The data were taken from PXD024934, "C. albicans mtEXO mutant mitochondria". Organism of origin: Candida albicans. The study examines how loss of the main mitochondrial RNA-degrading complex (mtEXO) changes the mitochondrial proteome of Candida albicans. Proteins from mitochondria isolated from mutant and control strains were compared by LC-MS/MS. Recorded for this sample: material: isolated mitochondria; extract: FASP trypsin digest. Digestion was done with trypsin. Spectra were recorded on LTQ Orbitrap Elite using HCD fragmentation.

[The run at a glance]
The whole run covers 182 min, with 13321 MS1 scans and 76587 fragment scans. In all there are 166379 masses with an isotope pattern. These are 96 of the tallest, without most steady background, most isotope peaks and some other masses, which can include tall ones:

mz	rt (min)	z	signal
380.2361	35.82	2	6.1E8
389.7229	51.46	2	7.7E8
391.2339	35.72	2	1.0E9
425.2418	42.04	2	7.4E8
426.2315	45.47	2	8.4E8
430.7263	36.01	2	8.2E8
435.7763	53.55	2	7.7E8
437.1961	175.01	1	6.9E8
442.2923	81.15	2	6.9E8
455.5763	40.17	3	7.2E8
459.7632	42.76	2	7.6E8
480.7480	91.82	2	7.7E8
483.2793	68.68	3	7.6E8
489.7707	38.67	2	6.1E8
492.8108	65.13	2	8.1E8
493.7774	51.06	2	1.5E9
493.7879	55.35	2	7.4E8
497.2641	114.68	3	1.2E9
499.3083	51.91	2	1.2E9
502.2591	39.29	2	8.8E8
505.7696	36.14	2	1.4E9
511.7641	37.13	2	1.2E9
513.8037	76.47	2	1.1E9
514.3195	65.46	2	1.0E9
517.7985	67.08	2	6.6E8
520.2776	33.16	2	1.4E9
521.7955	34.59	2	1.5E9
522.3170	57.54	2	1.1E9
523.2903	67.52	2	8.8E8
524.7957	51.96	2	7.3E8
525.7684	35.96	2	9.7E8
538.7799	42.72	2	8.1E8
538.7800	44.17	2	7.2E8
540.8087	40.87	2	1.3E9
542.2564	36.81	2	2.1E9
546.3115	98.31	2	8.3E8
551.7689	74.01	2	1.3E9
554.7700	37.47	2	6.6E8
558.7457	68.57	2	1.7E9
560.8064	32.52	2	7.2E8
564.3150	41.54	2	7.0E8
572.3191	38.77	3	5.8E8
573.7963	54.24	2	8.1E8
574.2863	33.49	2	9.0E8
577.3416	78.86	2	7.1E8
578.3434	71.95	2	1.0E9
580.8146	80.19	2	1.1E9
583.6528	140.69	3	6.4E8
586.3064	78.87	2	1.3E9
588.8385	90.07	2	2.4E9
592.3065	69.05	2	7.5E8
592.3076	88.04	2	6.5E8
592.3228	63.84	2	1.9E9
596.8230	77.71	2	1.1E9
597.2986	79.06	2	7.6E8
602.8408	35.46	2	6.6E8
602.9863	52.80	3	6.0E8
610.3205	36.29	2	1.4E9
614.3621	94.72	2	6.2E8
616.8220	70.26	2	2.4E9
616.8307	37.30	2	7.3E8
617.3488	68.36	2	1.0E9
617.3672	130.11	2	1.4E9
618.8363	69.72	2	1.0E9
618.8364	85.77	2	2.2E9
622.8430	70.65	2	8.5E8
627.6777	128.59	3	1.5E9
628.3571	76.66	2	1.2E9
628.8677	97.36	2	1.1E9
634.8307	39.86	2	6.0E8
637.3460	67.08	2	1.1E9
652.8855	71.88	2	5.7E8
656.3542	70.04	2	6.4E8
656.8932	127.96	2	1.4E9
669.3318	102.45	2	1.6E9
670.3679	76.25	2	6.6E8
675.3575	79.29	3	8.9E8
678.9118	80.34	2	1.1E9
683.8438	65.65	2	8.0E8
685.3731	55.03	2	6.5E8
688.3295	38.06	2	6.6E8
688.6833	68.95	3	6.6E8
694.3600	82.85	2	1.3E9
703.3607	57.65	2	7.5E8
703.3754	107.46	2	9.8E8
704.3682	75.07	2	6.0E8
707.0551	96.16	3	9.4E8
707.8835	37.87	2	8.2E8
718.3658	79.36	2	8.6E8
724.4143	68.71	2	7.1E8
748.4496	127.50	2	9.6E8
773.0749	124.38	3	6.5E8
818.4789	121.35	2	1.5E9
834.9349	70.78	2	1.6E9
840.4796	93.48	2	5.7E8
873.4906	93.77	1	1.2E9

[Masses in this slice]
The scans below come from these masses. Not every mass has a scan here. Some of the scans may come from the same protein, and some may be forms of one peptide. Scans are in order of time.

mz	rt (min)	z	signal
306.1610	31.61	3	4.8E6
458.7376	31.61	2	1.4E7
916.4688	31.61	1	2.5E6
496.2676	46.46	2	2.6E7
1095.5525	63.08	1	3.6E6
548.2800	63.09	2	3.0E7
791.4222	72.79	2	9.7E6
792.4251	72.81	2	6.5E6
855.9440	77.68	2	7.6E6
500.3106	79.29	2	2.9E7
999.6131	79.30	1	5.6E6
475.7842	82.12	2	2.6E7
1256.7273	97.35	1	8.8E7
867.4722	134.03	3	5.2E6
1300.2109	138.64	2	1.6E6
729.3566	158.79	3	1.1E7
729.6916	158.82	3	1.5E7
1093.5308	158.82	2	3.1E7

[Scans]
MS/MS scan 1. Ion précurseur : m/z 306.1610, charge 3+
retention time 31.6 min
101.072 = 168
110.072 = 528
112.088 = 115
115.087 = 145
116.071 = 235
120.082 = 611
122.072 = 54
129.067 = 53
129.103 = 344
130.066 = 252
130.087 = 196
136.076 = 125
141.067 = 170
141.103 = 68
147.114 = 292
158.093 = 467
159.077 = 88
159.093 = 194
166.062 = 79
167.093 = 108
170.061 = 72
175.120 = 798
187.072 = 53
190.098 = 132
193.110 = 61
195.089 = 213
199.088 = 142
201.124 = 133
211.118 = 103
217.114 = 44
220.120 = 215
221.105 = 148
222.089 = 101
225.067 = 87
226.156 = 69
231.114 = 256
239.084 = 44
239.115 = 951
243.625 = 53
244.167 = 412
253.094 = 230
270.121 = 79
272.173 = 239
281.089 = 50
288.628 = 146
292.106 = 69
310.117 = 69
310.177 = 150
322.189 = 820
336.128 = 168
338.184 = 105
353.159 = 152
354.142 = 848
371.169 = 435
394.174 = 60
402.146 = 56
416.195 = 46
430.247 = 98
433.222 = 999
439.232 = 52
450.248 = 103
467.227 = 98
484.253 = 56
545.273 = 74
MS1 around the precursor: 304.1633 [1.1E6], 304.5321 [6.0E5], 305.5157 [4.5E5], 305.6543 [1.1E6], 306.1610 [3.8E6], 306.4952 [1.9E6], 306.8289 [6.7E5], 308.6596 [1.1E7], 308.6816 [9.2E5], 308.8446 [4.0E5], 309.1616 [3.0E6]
Peak identities: 433.22 (y3-17), 239.12 (b2), 354.14 (b3), 322.19 (y2), 175.12 (y1), 120.08 (imm. F), 110.07 (imm. H), 158.09 (y1-17), 253.09 (int HD), 101.07 (imm. Q), 336.13 (b3-18), 221.11 (b2-18), 112.09 (imm. R-17), 211.12 (a2), 450.25 (y3), 467.23 (b4), 439.23 (a4), 217.11 (y3-17(2+))
Sequence: THDIQFR (99%)
Protein: Aldehyde dehydrogenase (CAALFM_C100410CA, A0A1D8PC76)

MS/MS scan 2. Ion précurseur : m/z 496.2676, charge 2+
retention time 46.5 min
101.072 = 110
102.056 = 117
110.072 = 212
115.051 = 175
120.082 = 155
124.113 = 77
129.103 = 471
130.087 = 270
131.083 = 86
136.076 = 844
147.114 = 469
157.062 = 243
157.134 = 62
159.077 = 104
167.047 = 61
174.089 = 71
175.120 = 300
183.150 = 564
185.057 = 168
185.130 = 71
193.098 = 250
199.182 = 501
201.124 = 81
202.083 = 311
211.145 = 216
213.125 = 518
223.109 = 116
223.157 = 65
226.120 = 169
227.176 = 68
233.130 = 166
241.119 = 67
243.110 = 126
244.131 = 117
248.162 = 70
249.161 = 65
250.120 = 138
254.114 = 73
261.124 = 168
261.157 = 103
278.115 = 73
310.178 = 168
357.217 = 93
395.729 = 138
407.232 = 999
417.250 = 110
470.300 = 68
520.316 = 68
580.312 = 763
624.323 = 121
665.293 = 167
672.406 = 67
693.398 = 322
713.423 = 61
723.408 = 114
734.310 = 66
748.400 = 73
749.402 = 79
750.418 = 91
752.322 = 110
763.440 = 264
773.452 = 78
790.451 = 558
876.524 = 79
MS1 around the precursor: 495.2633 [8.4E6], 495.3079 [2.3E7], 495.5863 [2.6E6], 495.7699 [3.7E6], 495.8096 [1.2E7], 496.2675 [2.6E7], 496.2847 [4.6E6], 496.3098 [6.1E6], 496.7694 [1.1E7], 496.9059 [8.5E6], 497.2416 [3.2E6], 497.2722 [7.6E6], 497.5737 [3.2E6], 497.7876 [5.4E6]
Peak identities: 136.08 (imm. Y), 580.31 (y4), 790.45 (y6), 693.40 (y5), 202.08 (b2), 175.12 (y1), 185.06 (b2-17), 395.73 (y6(2+)), 102.06 (imm. E), 417.25 (y3), 174.09 (a2)
Sequence: SNPIYIER (99%)
Protein: Aldehyde dehydrogenase (CAALFM_C100410CA, A0A1D8PC76)
Likely also present: IIDKIPYK (2+), giving 147.11 (y1), 227.18 (b2), 310.18 (y2), 407.23 (y3), 470.30 (b4), 520.32 (y4), 763.44 (y6), 876.52 (y7)

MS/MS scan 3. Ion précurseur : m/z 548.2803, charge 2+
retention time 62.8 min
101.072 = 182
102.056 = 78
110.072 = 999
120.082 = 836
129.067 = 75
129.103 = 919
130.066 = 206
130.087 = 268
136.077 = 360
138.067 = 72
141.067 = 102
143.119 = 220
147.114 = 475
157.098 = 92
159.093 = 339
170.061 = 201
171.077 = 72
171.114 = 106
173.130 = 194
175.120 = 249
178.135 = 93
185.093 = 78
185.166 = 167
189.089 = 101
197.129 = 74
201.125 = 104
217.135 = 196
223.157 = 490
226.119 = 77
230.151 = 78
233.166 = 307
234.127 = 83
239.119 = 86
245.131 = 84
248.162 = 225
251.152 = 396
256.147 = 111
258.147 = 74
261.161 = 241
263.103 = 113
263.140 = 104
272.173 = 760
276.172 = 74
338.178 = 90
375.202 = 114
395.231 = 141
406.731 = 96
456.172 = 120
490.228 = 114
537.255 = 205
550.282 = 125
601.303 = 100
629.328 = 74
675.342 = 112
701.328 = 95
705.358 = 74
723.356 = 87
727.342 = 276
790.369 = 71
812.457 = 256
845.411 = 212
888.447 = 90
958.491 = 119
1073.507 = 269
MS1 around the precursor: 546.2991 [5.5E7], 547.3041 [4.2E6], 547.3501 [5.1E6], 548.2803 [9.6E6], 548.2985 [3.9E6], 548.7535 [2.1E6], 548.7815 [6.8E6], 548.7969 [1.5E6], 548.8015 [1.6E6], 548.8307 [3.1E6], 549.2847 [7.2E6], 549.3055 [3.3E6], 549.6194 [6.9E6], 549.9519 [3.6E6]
Peak identities: 110.07 (imm. H), 129.10 (y1-18), 120.08 (imm. F), 223.16 (a2), 147.11 (y1), 251.15 (b2), 130.09 (y1-17), 248.16 (y2), 845.41 (y7), 395.23 (y3), 958.49 (y8), 263.14 (y4-17(2+)), 701.33 (b6), 230.15 (y2-18), 629.33 (y5)
Sequence: HLTDSFFTK (99%)
Protein: Aldehyde dehydrogenase (CAALFM_C100410CA, A0A1D8PC76)

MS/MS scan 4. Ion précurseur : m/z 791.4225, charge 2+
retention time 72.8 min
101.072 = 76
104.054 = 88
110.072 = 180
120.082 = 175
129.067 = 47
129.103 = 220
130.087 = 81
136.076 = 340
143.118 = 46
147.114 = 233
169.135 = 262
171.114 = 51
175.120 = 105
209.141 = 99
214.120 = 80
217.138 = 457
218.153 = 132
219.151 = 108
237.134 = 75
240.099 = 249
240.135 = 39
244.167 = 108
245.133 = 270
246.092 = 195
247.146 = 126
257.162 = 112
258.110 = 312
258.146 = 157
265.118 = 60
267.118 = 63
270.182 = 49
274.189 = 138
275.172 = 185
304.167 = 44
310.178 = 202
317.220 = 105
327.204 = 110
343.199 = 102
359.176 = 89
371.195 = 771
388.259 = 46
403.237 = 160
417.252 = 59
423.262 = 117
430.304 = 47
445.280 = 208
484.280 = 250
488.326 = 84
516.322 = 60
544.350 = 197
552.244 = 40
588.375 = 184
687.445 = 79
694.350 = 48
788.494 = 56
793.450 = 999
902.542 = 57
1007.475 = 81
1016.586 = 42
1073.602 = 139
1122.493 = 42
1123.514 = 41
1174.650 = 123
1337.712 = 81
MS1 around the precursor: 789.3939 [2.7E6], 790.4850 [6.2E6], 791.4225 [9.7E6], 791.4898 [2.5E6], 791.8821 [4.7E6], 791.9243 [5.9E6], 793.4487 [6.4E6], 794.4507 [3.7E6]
Peak identities: 217.14 (a2), 136.08 (imm. Y), 245.13 (b2), 147.11 (y1), 129.10 (y1-18), 588.38 (y6), 258.15 (int TVG), 1073.60 (y11), 218.15 (y2), 1174.65 (y12), 317.22 (y3), 104.05 (imm. M), 1337.71 (y13), 130.09 (y1-17), 687.45 (y7), 902.54 (y9), 788.49 (y8), 430.30 (y4), 1016.59 (y10), 240.14 (int TVG-18)
Sequence: IMYTGNNTVGTIVAK (99%)
Protein: a variant or close relative of Aldehyde dehydrogenase (CAALFM_C100410CA, A0A1D8PC76)

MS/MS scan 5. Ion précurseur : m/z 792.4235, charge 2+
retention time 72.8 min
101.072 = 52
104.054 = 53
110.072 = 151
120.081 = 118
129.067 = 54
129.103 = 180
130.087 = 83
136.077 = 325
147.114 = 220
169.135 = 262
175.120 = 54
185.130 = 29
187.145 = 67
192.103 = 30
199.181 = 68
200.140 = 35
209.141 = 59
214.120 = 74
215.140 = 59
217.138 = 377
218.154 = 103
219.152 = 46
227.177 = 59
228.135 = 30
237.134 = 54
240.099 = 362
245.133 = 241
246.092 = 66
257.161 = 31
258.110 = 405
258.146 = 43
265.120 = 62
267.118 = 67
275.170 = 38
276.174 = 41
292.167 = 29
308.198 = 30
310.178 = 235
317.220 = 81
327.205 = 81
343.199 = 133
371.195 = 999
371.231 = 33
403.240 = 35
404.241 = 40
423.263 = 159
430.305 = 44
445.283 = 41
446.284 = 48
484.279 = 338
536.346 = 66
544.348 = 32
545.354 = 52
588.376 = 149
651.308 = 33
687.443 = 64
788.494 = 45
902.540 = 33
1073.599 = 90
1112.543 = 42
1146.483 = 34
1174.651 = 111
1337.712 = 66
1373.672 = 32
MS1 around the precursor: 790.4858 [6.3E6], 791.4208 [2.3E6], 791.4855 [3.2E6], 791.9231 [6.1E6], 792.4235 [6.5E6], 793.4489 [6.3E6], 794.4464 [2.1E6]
Peak identities: 217.14 (a2), 136.08 (imm. Y), 245.13 (b2), 147.11 (y1), 129.10 (y1-18), 588.38 (y6), 1174.65 (y12), 218.15 (y2), 1073.60 (y11), 130.09 (y1-17), 317.22 (y3), 1337.71 (y13), 687.44 (y7), 104.05 (imm. M), 788.49 (y8), 430.31 (y4), 258.15 (int TVG), 200.14 (y2-18), 371.23 (int VGTI), 902.54 (y9)
Sequence: IMYTGNNTVGTIVAK at M+2 (99%)
Protein: a variant or close relative of Aldehyde dehydrogenase (CAALFM_C100410CA, A0A1D8PC76)

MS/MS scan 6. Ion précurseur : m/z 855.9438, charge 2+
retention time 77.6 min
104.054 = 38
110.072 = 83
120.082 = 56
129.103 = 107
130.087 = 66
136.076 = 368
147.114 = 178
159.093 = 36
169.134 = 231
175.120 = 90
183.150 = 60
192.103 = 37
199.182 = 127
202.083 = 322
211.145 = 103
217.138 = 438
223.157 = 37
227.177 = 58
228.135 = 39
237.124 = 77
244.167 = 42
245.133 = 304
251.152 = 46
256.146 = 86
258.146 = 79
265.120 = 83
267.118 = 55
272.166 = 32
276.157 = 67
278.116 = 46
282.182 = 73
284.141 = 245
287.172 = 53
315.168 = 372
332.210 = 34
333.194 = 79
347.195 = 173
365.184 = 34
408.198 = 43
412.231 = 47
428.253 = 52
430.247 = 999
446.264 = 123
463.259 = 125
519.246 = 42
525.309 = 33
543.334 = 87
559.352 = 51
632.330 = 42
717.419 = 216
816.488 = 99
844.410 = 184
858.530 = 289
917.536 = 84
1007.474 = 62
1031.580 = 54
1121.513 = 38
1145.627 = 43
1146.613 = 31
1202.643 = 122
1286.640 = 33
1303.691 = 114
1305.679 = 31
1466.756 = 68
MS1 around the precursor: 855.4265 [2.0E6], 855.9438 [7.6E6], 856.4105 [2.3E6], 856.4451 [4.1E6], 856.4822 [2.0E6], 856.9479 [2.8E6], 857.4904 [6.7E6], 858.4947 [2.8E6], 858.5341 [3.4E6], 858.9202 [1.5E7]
Peak identities: 217.14 (a2), 315.17 (int NTV), 136.08 (imm. Y), 245.13 (b2), 717.42 (y7), 147.11 (y1), 347.20 (y3), 446.26 (y4), 1202.64 (y12), 1303.69 (y13), 129.10 (y1-18), 816.49 (y8), 917.54 (y9), 258.15 (y2-18), 1466.76 (y14), 276.16 (y2), 130.09 (y1-17), 1031.58 (y10), 428.25 (y4-18), 559.35 (y5), 408.20 (b3), 1145.63 (y11), 104.05 (imm. M)
Sequence: IMYTGNNTVGTIVAEK (99%)
Protein: Aldehyde dehydrogenase (CAALFM_C100410CA, A0A1D8PC76)
Likely also present: LLSNYNYPDLNEEK (2+), giving 227.18 (b2), 519.25 (y4), 632.33 (y5), 844.41 (y7), 1007.47 (y8), 1121.51 (y9)

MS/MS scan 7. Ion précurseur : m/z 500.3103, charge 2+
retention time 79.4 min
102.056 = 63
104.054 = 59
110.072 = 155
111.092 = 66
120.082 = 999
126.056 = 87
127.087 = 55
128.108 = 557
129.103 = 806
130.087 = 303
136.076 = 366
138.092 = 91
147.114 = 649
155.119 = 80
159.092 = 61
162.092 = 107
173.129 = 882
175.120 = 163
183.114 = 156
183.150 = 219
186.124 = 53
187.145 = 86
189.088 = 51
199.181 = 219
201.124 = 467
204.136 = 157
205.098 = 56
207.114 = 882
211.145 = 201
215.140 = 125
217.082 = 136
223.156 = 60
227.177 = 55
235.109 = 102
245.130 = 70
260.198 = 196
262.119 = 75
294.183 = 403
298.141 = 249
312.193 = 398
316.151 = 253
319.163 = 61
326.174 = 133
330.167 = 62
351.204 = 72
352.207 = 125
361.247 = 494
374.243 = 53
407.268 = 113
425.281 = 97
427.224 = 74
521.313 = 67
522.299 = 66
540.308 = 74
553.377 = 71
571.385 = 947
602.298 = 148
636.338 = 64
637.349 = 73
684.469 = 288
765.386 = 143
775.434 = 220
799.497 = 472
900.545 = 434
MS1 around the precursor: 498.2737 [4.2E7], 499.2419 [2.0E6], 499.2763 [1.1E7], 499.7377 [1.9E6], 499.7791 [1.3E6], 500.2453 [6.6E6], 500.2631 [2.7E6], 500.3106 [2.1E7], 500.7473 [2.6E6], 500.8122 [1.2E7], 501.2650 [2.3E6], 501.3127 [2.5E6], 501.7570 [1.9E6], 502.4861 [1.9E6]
Peak identities: 571.39 (y5), 173.13 (a2), 129.10 (y1-18), 147.11 (y1), 361.25 (y3), 799.50 (y7), 201.12 (b2), 900.55 (y8), 294.18 (int PIT-18), 312.19 (int PIT), 130.09 (y1-17), 684.47 (y6), 316.15 (b3), 298.14 (b3-18), 183.15 (int LP-28), 211.15 (int LP), 260.20 (y2), 183.11 (b2-18), 217.08 (int TD), 326.17 (int DLP), 215.14 (int IT), 425.28 (int LPIT), 187.15 (int IT-28), 427.22 (int TDLP), 553.38 (y5-18), 330.17 (int TDL), 189.09 (int TD-28)
Sequence: VTDLPITLK (99%)
Protein: Aldehyde dehydrogenase (CAALFM_C100410CA, A0A1D8PC76)

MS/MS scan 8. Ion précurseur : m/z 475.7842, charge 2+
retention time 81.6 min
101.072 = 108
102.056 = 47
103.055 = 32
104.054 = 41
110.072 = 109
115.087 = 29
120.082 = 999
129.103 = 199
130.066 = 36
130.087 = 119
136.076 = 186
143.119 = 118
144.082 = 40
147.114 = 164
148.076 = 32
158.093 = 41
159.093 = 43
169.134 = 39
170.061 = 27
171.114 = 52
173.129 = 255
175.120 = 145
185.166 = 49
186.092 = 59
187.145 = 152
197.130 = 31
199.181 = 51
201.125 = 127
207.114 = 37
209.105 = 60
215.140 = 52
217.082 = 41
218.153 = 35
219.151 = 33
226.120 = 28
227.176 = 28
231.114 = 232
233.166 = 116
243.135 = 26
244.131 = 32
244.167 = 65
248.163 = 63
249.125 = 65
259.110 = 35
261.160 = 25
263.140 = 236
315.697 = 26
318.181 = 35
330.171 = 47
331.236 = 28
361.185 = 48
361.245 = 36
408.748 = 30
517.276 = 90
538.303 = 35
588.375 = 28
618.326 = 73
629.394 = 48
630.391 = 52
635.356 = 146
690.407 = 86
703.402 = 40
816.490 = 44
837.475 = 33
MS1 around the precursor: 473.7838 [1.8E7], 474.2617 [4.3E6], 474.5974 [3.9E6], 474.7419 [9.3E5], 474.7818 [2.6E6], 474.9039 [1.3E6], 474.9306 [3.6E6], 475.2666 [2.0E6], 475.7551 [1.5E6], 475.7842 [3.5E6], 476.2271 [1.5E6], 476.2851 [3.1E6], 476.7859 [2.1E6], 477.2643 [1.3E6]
Peak identities: 120.08 (imm. F), 129.10 (y1-18), 147.11 (y1), 130.09 (y1-17), 233.17 (a2), 690.41 (y6), 248.16 (y2), 102.06 (imm. E), 703.40 (b6), 361.25 (y3), 837.48 (y7), 261.16 (b2)
Sequence: LFSEILTK (60%)
Protein: Aldehyde dehydrogenase (CAALFM_C100410CA, A0A1D8PC76), if the peptide is right

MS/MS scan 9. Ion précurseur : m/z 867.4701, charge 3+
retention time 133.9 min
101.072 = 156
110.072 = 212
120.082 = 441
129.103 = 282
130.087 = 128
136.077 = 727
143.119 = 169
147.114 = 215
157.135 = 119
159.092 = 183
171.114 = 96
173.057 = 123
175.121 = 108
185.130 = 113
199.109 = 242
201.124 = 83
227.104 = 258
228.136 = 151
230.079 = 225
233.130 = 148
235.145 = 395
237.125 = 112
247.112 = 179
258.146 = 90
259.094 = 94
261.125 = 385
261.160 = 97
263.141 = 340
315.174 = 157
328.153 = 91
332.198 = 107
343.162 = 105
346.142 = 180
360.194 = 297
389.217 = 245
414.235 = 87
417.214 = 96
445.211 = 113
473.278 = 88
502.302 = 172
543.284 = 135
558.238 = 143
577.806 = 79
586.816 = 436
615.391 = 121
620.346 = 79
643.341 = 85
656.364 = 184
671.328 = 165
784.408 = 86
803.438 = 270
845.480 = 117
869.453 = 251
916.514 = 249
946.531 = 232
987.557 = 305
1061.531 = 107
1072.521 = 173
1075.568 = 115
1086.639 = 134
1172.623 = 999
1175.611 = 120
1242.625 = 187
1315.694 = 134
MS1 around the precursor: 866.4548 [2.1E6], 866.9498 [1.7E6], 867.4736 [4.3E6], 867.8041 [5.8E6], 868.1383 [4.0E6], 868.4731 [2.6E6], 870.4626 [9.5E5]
Peak identities: 1172.62 (y10), 120.08 (imm. F), 586.82 (y10(2+)), 263.14 (b5-18(2+)), 987.56 (b9), 129.10 (y1-18), 803.44 (b7), 227.10 (int PE), 869.45 (b17-18(2+)), 916.51 (b8), 389.22 (y3), 199.11 (int PE-28), 946.53 (y8), 230.08 (int N[+0.9840]GG), 147.11 (y1), 656.36 (b6), 502.30 (y4), 143.12 (int AV-28), 671.33 (int PETTEL), 101.07 (imm. Q), 228.14 (int LN), 543.28 (b5), 1086.64 (b10), 1315.69 (b13), 130.09 (y1-17), 173.06 (int N[+0.9840]G), 615.39 (y5), 157.14 (a2), 845.48 (y7), 1075.57 (y9), 185.13 (b2), 332.20 (int FLA), 343.16 (int AVN[+0.9840]G), 261.16 (int IF), 171.11 (int AV), 328.15 (int PET), 258.15 (y2-17), 414.24 (y7-18(2+)), 577.81 (y10-18(2+))
Sequence: ALDKDIFLAVN[+0.9840]GGIPETTELLNQK (95%)
Protein: Aldehyde dehydrogenase (CAALFM_C100410CA, A0A1D8PC76)

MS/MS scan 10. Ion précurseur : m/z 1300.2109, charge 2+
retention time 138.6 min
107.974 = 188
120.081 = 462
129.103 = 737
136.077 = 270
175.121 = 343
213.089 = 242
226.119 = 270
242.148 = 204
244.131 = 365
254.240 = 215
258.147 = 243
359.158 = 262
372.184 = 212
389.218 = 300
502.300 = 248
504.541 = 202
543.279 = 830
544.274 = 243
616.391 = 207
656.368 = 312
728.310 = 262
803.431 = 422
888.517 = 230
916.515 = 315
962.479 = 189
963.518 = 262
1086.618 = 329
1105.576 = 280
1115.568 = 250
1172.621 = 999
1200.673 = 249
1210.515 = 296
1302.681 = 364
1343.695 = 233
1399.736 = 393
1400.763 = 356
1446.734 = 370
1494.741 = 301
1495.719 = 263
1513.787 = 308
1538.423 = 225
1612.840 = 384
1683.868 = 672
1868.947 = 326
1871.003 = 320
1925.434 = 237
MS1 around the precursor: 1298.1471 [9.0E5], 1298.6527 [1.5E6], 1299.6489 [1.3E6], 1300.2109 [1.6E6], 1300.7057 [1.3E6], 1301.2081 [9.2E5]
Relative to scan 9, the neutral mass is about 0.98 Da lighter. Shared peaks include that scan's b5, b6, b7, b8, b10, y3, y4 and y10.
Peak identities: 1172.62 (y10), 543.28 (b5), 129.10 (y1-18), 1683.87 (y16), 120.08 (imm. F), 803.43 (b7), 1399.74 (y13), 1612.84 (y15), 244.13 (int DK), 1086.62 (b10), 916.52 (b8), 656.37 (b6), 1513.79 (y14), 389.22 (y3), 963.52 (y18-18(2+)), 359.16 (int DKD), 1200.67 (b11), 502.30 (y4), 258.15 (y2-17), 888.52 (a8), 372.18 (y3-17)
Sequence: ALDKDIFLAVNGGIPETTELLNQK (90%)
Protein: Aldehyde dehydrogenase (CAALFM_C100410CA, A0A1D8PC76)

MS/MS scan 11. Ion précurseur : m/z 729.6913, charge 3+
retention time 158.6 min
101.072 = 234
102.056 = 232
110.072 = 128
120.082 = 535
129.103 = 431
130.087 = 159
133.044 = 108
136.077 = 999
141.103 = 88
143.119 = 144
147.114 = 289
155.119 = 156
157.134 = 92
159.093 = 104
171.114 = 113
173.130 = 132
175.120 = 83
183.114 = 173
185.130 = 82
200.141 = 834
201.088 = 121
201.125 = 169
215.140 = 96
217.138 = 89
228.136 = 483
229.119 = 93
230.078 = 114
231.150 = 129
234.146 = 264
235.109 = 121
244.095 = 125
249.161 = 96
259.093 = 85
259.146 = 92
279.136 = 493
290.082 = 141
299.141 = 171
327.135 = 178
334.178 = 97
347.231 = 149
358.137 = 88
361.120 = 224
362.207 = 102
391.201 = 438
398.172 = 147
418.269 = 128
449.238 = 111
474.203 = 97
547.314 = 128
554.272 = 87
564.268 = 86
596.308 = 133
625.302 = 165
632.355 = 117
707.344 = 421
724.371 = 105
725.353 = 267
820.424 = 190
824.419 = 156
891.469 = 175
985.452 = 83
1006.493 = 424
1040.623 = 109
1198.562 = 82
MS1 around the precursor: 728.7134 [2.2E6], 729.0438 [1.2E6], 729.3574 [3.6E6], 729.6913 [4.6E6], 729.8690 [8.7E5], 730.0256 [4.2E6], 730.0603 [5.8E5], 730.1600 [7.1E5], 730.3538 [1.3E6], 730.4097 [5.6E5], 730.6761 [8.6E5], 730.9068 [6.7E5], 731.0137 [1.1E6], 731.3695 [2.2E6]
Peak identities: 136.08 (imm. Y), 200.14 (a2), 228.14 (b2), 391.20 (b3), 129.10 (y1-18), 1006.49 (y9), 707.34 (y6), 147.11 (y1), 234.15 (y2), 101.07 (imm. Q), 102.06 (imm. E), 361.12 (int C[+57.0215]EA), 820.42 (y7), 327.14 (int YY), 891.47 (y8), 299.14 (int YY-28), 201.13 (y4-17(2+)), 625.30 (b5), 130.09 (y1-17), 347.23 (y3), 398.17 (int YYA), 143.12 (int AV-28), 290.08 (int C[+57.0215]E), 418.27 (y4), 547.31 (y5), 244.10 (int QD), 235.11 (int YA), 201.09 (int EA), 230.08 (int DN), 171.11 (int AV), 133.04 (imm. C(cam)), 724.37 (b6), 334.18 (int YAV), 474.20 (int ALC[+57.0215]E), 157.13 (int AL-28), 358.14 (int QDN), 185.13 (int AL)
Sequence: NLYYAVQDNVDALC[+57.0215]EALSK at M+1 (98%)
Protein: Aldehyde dehydrogenase (CAALFM_C100410CA, A0A1D8PC76)

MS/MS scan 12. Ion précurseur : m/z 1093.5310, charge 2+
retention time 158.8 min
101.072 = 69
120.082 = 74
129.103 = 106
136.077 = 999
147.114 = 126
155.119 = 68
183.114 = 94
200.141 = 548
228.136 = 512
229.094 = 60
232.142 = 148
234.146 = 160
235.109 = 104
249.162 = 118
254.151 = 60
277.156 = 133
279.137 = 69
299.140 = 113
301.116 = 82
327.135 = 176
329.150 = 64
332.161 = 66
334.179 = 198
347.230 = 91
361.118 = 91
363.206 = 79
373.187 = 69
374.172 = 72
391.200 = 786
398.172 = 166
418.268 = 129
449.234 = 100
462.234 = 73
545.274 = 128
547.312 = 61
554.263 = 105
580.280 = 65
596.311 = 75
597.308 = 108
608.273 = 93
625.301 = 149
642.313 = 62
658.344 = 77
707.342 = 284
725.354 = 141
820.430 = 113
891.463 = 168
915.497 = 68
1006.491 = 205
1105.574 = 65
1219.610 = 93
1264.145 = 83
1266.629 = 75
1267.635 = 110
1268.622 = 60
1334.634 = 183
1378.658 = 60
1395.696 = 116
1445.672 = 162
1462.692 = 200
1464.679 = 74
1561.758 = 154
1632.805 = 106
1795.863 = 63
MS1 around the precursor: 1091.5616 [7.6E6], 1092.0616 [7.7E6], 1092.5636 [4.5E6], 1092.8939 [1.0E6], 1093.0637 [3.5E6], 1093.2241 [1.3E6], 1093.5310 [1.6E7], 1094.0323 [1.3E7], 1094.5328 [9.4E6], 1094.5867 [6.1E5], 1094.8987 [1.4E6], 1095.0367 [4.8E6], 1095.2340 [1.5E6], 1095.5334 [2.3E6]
Peak identities: 136.08 (imm. Y), 391.20 (b3), 200.14 (a2), 228.14 (b2), 707.34 (y6), 1006.49 (y9), 1462.69 (y13), 334.18 (int YAV), 1334.63 (y12), 327.14 (int YY), 891.46 (y8), 398.17 (int YYA), 1445.67 (y13-17), 234.15 (y2), 1561.76 (y14), 625.30 (b5), 277.16 (int LY), 418.27 (y4), 147.11 (y1), 249.16 (int LY-28), 820.43 (y7), 299.14 (int YY-28), 597.31 (a5), 129.10 (y1-18), 1632.81 (y15), 554.26 (b4), 235.11 (int YA), 608.27 (b5-17), 1219.61 (y11), 361.12 (int C[+57.0215]EA), 347.23 (y3), 363.21 (a3), 462.23 (int YAVQ), 374.17 (b3-17), 101.07 (imm. Q), 373.19 (b3-18), 1105.57 (y10), 329.15 (int DNV), 1795.86 (y16), 547.31 (y5)
Sequence: NLYYAVQDNVDALC[+57.0215]EALSK (99%)
Protein: Aldehyde dehydrogenase (CAALFM_C100410CA, A0A1D8PC76)

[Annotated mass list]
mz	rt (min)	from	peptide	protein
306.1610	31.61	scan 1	THDIQFR	Aldehyde dehydrogenase (A0A1D8PC76)
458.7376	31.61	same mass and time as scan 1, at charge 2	THDIQFR	Aldehyde dehydrogenase (A0A1D8PC76)
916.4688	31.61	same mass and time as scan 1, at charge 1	THDIQFR	Aldehyde dehydrogenase (A0A1D8PC76)
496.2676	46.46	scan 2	SNPIYIER	Aldehyde dehydrogenase (A0A1D8PC76)
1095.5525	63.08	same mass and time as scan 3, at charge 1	HLTDSFFTK	Aldehyde dehydrogenase (A0A1D8PC76)
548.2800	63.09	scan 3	HLTDSFFTK	Aldehyde dehydrogenase (A0A1D8PC76)
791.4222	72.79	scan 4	IMYTGNNTVGTIVAK	a variant or close relative of Aldehyde dehydrogenase (A0A1D8PC76)
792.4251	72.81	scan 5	IMYTGNNTVGTIVAK at M+2	a variant or close relative of Aldehyde dehydrogenase (A0A1D8PC76)
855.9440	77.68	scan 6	IMYTGNNTVGTIVAEK	Aldehyde dehydrogenase (A0A1D8PC76)
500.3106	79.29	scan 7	VTDLPITLK	Aldehyde dehydrogenase (A0A1D8PC76)
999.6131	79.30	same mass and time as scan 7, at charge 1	VTDLPITLK	Aldehyde dehydrogenase (A0A1D8PC76)
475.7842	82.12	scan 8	LFSEILTK (uncertain)	Aldehyde dehydrogenase (A0A1D8PC76), if the peptide is right
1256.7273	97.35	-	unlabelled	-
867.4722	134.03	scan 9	ALDKDIFLAVN[+0.9840]GGIPETTELLNQK	Aldehyde dehydrogenase (A0A1D8PC76)
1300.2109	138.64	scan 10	ALDKDIFLAVNGGIPETTELLNQK	Aldehyde dehydrogenase (A0A1D8PC76)
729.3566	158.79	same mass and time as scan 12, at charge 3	NLYYAVQDNVDALC[+57.0215]EALSK	Aldehyde dehydrogenase (A0A1D8PC76)
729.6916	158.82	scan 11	NLYYAVQDNVDALC[+57.0215]EALSK at M+1	Aldehyde dehydrogenase (A0A1D8PC76)
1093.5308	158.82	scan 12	NLYYAVQDNVDALC[+57.0215]EALSK	Aldehyde dehydrogenase (A0A1D8PC76)

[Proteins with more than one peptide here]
- Scans 1, 2, 3, 4, 5, 6, 7, 9, 10, 11 and 12: 8 peptides of Aldehyde dehydrogenase (CAALFM_C100410CA, A0A1D8PC76) or of its close relatives. Scan 8 may belong here too.